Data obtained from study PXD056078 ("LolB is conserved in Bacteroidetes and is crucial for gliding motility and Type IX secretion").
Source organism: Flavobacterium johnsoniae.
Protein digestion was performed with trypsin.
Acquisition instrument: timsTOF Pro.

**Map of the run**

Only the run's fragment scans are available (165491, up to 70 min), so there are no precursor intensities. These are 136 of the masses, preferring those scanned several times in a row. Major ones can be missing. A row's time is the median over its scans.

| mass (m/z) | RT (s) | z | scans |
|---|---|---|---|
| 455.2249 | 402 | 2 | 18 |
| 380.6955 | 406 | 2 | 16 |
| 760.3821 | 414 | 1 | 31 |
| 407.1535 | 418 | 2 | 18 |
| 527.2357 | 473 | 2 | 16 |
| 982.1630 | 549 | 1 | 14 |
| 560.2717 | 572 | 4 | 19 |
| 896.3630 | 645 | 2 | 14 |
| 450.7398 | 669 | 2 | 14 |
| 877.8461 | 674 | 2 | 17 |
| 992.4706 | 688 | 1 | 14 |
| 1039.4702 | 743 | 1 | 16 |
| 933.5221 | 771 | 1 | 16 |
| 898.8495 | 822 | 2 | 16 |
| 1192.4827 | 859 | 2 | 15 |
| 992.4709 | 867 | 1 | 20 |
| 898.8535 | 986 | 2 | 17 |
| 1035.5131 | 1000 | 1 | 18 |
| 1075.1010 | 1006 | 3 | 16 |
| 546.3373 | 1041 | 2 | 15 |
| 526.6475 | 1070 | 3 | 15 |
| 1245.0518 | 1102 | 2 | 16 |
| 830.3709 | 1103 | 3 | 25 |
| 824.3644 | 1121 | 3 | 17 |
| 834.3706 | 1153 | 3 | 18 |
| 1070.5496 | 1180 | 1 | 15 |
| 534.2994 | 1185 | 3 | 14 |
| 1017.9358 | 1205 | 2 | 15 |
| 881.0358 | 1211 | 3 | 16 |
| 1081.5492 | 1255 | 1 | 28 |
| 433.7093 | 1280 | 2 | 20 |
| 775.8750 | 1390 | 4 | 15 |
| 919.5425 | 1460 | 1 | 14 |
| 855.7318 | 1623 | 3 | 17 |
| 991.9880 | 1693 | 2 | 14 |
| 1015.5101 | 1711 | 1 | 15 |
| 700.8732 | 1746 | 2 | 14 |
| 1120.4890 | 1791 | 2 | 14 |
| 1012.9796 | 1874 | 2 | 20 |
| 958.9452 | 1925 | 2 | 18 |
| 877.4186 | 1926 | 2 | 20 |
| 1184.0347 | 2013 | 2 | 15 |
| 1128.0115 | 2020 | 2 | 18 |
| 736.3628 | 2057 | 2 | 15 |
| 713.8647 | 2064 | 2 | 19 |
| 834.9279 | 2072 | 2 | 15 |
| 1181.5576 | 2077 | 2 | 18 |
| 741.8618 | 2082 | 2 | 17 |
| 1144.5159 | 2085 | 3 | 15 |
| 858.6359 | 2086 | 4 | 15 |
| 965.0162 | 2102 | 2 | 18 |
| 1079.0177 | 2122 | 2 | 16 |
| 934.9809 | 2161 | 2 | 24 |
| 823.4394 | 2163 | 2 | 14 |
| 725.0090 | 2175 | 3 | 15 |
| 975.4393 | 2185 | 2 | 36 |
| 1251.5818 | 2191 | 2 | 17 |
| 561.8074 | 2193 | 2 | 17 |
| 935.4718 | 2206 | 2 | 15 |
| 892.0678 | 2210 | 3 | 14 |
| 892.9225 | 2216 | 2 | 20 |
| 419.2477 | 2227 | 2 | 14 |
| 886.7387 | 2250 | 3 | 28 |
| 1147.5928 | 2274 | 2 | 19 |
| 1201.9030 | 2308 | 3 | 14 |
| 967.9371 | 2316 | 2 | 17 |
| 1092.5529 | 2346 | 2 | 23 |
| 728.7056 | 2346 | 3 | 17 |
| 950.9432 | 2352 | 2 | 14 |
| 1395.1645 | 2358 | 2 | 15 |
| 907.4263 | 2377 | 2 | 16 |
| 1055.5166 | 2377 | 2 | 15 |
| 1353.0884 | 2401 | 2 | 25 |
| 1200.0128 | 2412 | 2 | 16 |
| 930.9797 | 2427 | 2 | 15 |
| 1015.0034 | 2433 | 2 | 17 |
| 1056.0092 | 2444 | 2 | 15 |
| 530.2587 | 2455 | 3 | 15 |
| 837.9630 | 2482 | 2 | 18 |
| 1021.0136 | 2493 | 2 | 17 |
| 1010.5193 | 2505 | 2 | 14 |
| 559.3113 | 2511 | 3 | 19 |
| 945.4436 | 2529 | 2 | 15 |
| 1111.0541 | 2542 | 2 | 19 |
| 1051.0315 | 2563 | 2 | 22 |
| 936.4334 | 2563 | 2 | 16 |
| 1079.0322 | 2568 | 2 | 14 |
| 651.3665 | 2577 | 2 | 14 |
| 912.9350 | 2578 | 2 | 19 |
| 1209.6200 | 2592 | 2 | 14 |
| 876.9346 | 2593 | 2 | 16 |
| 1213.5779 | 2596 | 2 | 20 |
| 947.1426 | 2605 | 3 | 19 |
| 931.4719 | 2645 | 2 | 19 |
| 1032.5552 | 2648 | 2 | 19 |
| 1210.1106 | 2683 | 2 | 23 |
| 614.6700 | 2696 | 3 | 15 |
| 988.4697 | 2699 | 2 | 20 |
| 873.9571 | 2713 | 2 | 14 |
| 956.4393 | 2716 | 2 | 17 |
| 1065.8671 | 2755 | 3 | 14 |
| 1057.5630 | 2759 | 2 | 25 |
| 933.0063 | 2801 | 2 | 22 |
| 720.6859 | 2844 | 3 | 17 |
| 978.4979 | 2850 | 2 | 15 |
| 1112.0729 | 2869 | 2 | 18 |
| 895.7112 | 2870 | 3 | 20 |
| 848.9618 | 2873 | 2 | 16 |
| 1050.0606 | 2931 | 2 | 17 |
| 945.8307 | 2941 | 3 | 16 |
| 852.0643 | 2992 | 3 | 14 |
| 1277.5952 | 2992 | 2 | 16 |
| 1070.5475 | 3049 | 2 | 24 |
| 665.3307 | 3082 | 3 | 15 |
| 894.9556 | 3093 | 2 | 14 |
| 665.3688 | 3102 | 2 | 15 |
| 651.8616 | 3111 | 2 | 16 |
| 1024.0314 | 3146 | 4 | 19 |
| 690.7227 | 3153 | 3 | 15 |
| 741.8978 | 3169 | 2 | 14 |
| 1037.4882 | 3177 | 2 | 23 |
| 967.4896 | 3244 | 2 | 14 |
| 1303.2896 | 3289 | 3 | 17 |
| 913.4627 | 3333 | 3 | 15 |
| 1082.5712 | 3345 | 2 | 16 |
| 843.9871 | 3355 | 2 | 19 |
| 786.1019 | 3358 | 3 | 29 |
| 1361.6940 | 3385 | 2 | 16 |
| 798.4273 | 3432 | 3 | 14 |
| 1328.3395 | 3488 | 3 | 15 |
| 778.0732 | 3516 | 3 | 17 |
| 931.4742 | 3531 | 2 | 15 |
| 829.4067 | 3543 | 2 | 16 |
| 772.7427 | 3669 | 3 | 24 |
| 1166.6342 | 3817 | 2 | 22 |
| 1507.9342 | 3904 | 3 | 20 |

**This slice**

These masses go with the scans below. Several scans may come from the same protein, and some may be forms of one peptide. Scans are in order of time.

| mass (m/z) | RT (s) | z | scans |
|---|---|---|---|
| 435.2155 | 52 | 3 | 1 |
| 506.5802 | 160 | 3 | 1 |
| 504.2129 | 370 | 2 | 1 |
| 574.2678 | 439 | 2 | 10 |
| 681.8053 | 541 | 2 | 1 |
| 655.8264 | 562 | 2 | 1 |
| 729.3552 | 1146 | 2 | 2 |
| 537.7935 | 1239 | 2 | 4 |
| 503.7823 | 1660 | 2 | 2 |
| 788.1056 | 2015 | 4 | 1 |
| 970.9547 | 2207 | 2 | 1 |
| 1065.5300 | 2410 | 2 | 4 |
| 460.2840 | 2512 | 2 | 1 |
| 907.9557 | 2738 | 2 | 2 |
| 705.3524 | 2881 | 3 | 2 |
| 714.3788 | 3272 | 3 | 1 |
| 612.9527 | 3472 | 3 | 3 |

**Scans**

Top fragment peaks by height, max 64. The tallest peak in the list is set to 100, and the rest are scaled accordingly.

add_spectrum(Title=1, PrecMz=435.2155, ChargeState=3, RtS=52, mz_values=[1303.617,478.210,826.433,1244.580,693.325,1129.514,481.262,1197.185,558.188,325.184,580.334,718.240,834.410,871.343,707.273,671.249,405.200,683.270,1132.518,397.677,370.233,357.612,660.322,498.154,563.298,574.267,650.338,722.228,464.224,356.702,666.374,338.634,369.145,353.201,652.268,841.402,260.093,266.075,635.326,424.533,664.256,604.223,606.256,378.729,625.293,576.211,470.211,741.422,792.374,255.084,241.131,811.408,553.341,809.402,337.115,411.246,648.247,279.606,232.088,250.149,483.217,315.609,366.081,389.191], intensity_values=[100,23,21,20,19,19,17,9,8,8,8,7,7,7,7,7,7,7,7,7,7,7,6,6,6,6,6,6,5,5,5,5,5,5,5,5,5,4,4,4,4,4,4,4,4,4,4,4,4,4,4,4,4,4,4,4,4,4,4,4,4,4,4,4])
Candidates, best first:
1. RRGQVNDMGDR (prob. 99%)
Annotated peaks:
y4: 478.21
b7: 826.43
b10: 1129.51
b4-NH3: 481.26
b5-NH3: 580.33
y6: 707.27
b7-NH3++: 405.20
b3: 370.23
y10++: 574.27
b3-NH3: 353.20
y5-NH3: 576.21
b4-NH3++: 241.13
b7-NH3: 809.40

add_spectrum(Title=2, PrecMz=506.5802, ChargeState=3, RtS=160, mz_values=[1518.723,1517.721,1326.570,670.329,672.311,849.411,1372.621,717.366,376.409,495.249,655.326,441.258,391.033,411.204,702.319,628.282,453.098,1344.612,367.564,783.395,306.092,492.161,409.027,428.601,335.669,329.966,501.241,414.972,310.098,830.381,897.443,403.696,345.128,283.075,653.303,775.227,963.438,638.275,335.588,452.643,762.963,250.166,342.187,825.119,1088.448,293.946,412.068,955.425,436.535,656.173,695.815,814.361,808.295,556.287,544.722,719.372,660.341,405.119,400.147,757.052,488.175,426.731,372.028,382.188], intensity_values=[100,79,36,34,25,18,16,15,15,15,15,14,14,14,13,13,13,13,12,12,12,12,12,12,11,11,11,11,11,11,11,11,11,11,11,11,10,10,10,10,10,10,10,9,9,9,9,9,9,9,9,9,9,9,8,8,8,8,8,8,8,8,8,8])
Candidates, best first:
1. RGQVNDMGDRNGAK (prob. 90%)
Annotated peaks:
prec iso1: 1518.72
prec: 1517.72
b6: 670.33
y13-H2O++: 672.31
y7: 717.37
b4: 441.26
y13-NH3: 1344.61
b6++: 335.67
y8-H2O: 830.38
b6-NH3: 653.30
y9: 963.44
b3: 342.19
y6: 660.34

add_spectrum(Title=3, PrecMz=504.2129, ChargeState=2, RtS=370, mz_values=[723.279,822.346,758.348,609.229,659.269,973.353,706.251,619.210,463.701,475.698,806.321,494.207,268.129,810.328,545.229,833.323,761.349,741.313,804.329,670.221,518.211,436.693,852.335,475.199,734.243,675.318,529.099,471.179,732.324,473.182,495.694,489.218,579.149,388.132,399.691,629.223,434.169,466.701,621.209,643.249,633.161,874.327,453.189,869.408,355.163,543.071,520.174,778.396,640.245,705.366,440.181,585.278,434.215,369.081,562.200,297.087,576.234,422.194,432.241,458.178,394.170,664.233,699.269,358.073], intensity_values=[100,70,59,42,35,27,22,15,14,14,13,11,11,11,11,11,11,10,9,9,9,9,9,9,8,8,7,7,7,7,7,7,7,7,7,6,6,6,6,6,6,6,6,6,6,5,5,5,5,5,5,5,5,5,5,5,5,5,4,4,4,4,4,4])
Candidates, best first:
1. GQVNDM[+15.9949]GDR (prob. 99%)
Annotated peaks:
y6: 723.28
y7: 822.35
y7-CH4SO: 758.35
y5: 609.23
y6-NH3: 706.25
y8++: 475.70
y4: 494.21
b3-NH3: 268.13
b8: 833.32
y7-H2O: 804.33
prec-NH3++: 495.69
y8-H2O++: 466.70
b6-H2O: 643.25

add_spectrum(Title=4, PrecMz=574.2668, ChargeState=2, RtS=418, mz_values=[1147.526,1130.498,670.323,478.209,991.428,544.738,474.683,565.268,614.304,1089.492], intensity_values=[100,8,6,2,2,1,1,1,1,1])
Candidates, best first:
1. RGQVNDMGDR (prob. 60%)
2. none of these (prob. 40%)
Annotated peaks:
prec: 1147.53
b6: 670.32
y4: 478.21
y9: 991.43
prec-H2O++: 565.27

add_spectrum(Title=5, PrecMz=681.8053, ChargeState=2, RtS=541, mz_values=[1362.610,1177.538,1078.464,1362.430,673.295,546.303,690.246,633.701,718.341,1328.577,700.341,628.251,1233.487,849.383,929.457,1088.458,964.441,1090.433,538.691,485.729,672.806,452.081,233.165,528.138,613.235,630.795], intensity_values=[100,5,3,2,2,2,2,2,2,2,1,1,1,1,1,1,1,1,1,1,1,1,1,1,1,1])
Relative to scan 3, the neutral mass is about 355.18 Da heavier. Shifted by that mass: that scan's y4 to 849.38 (y8 here), y6 to 1078.46 (y10 here), y7 to 1177.54 (y11 here).
Candidates, best first:
1. GQVNDMGDRN[+0.9840]GAK (prob. 80%)
2. none of these (prob. 20%)
Annotated peaks:
prec: 1362.61
y11: 1177.54
y10: 1078.46
prec-NH3++: 673.30
y5: 546.30
y7: 718.34
y7-H2O: 700.34
b6-NH3: 628.25
y8: 849.38
b10: 1088.46
prec-H2O++: 672.81

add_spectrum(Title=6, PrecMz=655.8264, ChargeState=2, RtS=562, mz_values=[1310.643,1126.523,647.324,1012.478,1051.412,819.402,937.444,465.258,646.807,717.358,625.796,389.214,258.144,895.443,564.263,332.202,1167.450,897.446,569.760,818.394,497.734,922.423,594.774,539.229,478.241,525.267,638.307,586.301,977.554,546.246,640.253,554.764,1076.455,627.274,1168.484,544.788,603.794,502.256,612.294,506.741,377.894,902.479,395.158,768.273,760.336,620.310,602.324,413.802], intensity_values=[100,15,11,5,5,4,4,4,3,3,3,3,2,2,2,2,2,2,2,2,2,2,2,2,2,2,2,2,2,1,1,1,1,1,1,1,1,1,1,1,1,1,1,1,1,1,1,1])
Candidates, best first:
1. AINGHTDNVGNAK (prob. 99%)
Annotated peaks:
prec: 1310.64
y11: 1126.52
prec-NH3++: 647.32
y10: 1012.48
y9-H2O: 937.44
y7: 717.36
y4: 389.21
y8: 818.39
y10-H2O++: 497.73
b9: 922.42
y9++: 478.24
y11-H2O++: 554.76
b11-NH3: 1076.46
y10++: 506.74
y12++: 620.31
y6: 602.32

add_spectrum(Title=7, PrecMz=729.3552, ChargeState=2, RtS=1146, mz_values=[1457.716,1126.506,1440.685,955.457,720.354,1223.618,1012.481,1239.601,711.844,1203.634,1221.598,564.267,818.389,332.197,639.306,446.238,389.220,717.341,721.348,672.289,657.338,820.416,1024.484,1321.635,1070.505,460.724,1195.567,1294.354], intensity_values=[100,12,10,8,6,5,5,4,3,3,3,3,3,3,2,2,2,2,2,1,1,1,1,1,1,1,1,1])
Relative to scan 6, this peptide measures about 147.06 Da heavier. Recurring here: scan 6's y4, y7, y8 and y10.
Candidates, best first:
1. FAINGHTDNVGNAK (prob. 99%)
Annotated peaks:
prec: 1457.72
b11: 1126.51
y9: 955.46
prec-H2O++: 720.35
y10: 1012.48
y12: 1239.60
y12-H2O: 1221.60
y8: 818.39
b3: 332.20
b4: 446.24
y4: 389.22
y7: 717.34

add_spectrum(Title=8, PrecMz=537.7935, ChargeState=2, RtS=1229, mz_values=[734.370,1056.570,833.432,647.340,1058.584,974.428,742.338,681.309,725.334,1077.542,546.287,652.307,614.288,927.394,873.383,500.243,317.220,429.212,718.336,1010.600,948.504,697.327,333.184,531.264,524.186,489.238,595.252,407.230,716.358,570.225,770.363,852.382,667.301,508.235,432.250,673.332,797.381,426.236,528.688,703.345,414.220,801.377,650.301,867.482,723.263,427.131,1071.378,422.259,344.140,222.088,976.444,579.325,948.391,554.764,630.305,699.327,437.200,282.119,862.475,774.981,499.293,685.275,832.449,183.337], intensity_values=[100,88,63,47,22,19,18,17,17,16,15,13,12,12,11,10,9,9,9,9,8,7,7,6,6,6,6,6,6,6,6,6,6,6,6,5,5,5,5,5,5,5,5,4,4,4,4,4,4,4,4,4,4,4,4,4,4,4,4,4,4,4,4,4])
Candidates, best first: unknown

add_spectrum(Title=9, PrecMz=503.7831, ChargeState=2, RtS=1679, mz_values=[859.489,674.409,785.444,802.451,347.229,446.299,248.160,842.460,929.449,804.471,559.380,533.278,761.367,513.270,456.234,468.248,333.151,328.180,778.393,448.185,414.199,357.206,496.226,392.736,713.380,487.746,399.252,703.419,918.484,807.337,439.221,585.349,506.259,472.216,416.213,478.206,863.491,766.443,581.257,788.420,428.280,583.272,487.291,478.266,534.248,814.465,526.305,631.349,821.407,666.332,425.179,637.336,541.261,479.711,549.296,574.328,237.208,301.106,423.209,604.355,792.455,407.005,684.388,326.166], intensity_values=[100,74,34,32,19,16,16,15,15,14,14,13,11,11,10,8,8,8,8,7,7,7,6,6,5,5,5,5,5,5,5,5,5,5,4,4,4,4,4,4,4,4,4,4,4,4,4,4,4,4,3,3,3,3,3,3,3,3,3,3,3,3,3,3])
Candidates, best first:
1. FGQDLVVTK (prob. 99%)
Annotated peaks:
y8: 859.49
y6: 674.41
y7-NH3: 785.44
y3: 347.23
y4: 446.30
y2: 248.16
y8-NH3: 842.46
y5: 559.38
b3: 333.15
b4: 448.19
internal-GQDL: 414.20
y7-H2O++: 392.74
y4-H2O: 428.28

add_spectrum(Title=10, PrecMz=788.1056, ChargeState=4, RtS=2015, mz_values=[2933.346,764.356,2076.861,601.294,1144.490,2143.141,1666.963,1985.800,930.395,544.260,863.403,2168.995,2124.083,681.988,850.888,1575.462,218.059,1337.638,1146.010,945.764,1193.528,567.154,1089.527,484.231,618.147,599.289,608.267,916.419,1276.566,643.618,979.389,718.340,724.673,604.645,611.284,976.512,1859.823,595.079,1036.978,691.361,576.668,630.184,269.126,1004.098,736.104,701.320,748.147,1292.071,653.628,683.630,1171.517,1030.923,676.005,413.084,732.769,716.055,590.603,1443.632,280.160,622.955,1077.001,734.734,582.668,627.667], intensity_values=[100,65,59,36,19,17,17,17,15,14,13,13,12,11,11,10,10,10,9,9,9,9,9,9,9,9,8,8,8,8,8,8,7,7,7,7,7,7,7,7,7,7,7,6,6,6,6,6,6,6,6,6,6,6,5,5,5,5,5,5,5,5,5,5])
Candidates, best first:
1. GC[+57.0215]PSLDADKDGVLDKDDDC[+57.0215]PLVYGPADNK (prob. 90%)
Annotated peaks:
y7: 764.36
b19: 2076.86
y6: 601.29
b2: 218.06
y26+++: 945.76
b22++: 1193.53
b12++: 608.27
y9: 976.51
y19-H2O++: 1036.98
b14: 1443.63

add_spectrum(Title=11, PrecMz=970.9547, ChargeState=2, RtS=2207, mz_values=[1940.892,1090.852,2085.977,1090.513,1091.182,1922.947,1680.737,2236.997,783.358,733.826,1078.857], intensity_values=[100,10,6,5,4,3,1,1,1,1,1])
Candidates, best first:
1. LFDVYKDGYDFDTQSK (prob. 60%)
2. none of these (prob. 40%)
Annotated peaks:
prec: 1940.89
y14: 1680.74
y13++: 783.36
y12++: 733.83

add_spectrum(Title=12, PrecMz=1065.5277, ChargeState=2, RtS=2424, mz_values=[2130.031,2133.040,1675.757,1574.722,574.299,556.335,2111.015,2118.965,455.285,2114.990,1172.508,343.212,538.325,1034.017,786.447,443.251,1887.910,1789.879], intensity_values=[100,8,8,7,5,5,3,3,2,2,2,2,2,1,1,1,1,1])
Candidates, best first:
1. IEVITPEENM[+15.9949]GDIVGDLNR (prob. 90%)
Annotated peaks:
prec: 2130.03
y15: 1675.76
y14: 1574.72
y5: 574.30
b5: 556.34
b4: 455.29
b5-H2O: 538.33
y7: 786.45
internal-EVIT: 443.25
y17: 1887.91

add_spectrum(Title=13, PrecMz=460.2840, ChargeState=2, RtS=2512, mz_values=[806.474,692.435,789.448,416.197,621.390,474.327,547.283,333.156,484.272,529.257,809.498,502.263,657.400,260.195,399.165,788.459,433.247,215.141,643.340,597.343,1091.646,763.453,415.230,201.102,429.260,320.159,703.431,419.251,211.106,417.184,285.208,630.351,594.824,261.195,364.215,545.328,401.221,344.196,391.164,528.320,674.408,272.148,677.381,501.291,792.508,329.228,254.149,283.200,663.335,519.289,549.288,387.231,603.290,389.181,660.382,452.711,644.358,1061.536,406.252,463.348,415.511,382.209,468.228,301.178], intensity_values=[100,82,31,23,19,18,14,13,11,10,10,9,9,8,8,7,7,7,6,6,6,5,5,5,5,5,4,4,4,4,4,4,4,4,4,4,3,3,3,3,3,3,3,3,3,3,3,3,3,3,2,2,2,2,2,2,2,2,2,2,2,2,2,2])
Candidates, best first:
1. INAFTLLK (prob. 99%)
Annotated peaks:
y7: 806.47
y6: 692.44
y7-NH3: 789.45
y5: 621.39
y4: 474.33
b5: 547.28
internal-NAF: 333.16
y2: 260.20
y7-H2O: 788.46
b6-NH3: 643.34
internal-AFT: 320.16
b2-NH3: 211.11
a5: 519.29
b6: 660.38

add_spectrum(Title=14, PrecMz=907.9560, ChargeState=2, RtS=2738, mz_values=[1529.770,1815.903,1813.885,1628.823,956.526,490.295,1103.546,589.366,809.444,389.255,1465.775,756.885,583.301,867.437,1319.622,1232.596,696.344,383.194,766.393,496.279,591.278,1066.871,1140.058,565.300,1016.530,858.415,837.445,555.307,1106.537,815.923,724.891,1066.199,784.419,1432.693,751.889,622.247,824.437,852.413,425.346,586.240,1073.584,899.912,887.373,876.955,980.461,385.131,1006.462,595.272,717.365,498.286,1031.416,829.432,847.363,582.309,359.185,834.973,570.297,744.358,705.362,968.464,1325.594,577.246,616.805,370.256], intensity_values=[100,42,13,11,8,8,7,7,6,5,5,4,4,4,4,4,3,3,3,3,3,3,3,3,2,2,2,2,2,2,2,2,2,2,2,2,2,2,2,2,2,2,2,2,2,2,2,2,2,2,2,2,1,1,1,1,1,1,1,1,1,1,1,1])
Candidates, best first:
1. ADVPLSEM[+15.9949]FGYVTTLR (prob. 99%)
Annotated peaks:
y13: 1529.77
y14: 1628.82
y8: 956.53
y4: 490.30
y9: 1103.55
y5: 589.37
y7: 809.44
y3: 389.26
y13-CH4SO: 1465.78
y13-NH3++: 756.89
b6: 583.30
y11: 1319.62
y10: 1232.60
b4: 383.19
b5: 496.28
b6-H2O: 565.30
y12: 1432.69
b9: 1006.46
b12: 1325.59
y10++: 616.81

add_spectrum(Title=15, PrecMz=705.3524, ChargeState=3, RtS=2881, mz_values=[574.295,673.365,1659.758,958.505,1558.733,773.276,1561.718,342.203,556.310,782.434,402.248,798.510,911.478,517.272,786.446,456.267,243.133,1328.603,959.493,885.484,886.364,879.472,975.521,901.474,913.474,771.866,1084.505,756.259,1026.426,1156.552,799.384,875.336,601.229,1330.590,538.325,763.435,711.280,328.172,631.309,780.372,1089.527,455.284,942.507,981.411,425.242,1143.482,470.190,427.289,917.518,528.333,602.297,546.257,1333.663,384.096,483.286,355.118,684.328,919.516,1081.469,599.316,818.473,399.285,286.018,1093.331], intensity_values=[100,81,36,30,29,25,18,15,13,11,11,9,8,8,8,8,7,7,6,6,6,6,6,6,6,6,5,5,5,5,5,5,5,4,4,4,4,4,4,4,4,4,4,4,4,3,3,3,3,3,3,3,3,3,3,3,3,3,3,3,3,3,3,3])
Against scan 12, the neutral mass is about 16.01 Da lighter. Shared peaks include that scan's b4, y5 and y7. Moved by the same mass: that scan's y14 to 1558.73, y15 to 1659.76.
Candidates, best first:
1. IEVITPEENMGDIVGDLNR (prob. 99%)
Annotated peaks:
y5: 574.30
y6: 673.37
y15: 1659.76
y9: 958.51
y14: 1558.73
b3: 342.20
b7: 782.43
y3: 402.25
b8: 911.48
y4: 517.27
y7: 786.45
b2: 243.13
b12: 1328.60
y8: 901.47
b10: 1156.55
internal-PEENM: 601.23
b5-H2O: 538.33
y10: 1089.53
b4: 455.28
internal-PEEN: 470.19
a4: 427.29
y11++: 602.30

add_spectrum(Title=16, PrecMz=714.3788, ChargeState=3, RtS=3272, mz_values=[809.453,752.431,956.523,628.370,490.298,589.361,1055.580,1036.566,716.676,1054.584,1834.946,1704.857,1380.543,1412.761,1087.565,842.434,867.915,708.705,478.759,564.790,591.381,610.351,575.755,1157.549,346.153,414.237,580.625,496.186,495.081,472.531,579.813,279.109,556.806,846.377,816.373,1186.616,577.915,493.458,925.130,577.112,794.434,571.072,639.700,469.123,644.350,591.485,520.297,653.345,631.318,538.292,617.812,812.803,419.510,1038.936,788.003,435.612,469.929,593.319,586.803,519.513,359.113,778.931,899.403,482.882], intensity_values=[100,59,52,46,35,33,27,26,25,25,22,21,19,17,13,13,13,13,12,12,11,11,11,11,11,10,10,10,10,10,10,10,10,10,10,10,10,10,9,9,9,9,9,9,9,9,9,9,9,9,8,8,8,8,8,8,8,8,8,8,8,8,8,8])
Relative to scan 14, this peptide measures about 326.22 Da heavier. The peaks in common include scan 14's y4, y5, y7 and y8.
Candidates, best first:
1. TIKADVPLSEMFGYVTTLR (prob. 90%)
Annotated peaks:
y7: 809.45
y6: 752.43
y8: 956.52
b6: 628.37
y4: 490.30
y5: 589.36
b10 iso1: 1055.58
b10-H2O: 1036.57
b10: 1054.58
y9: 1087.57
prec-NH3+++: 708.71
y8++: 478.76
b6-H2O: 610.35
internal-KADV: 414.24
b11++: 593.32

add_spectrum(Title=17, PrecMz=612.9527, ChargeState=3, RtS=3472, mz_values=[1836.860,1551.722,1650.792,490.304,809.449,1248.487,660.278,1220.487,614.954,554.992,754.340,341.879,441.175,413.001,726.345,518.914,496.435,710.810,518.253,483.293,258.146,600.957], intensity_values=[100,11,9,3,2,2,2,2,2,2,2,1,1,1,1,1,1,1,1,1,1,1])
Candidates, best first:
1. ADVPLSEMFGYVTTLR and a calcium ion in place of two protons (+37.947 Da), position not fixed by the fragments (prob. 40%)
2. none of these (prob. 60%)
Annotated peaks:
prec: 1836.86
y13: 1551.72
y14: 1650.79
y4: 490.30
y7: 809.45
b11: 1248.49
a3: 258.15

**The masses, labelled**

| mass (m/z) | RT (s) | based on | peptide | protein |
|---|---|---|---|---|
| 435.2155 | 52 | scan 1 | RRGQVNDMGDR | fusA |
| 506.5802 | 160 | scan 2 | RGQVNDMGDRNGAK | fusA |
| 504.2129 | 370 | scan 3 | GQVNDM[+15.9949]GDR | fusA |
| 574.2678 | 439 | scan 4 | RGQVNDMGDR (uncertain) | fusA, if the peptide is right |
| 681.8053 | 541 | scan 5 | GQVNDMGDRN[+0.9840]GAK (uncertain) | fusA, if the peptide is right |
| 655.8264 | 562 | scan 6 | AINGHTDNVGNAK | OmpA/MotB domain protein (A5FHI0) |
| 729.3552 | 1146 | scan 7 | FAINGHTDNVGNAK | OmpA/MotB domain protein (A5FHI0) |
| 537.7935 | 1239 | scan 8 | not assigned | - |
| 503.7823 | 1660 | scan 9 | FGQDLVVTK | GHMP kinase (A5FK20) |
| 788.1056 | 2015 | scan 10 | GC[+57.0215]PSLDADKDGVLDKDDDC[+57.0215]PLVYGPADNK | OmpA/MotB domain protein (A5FHI0) |
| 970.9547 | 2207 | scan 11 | LFDVYKDGYDFDTQSK (uncertain) | OmpA/MotB domain protein (A5FHI0), if the peptide is right |
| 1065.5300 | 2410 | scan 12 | IEVITPEENM[+15.9949]GDIVGDLNR | fusA |
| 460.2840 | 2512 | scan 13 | INAFTLLK | GHMP kinase (A5FK20) |
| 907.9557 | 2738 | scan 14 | ADVPLSEM[+15.9949]FGYVTTLR | fusA |
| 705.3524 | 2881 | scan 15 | IEVITPEENMGDIVGDLNR | fusA |
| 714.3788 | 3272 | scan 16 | TIKADVPLSEMFGYVTTLR | fusA |
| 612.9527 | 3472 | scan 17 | ADVPLSEMFGYVTTLR, carrying a calcium ion in place of two protons (+37.947 Da) at an undetermined site (only a guess) | fusA, if the peptide is right |

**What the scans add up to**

- Scans 1, 2, 3, 12, 14, 15 and 16: 6 peptides of Elongation factor G (fusA, A0A1M5L9A9). These scans cover residues 631-683 of its 718 residues. Scans 4, 5 and 17 may belong here too.
- Scans 6, 7 and 10: 3 peptides of OmpA/MotB domain protein (Fjoh_2321, A5FHI0). These scans cover residues 569-597 and 653-666 of its 727 residues. Scan 11 may belong here too.
- Scans 9 and 13: 2 peptides of GHMP kinase (Fjoh_1417, A5FK20). These scans cover residues 32-40 and 134-141 of its 304 residues.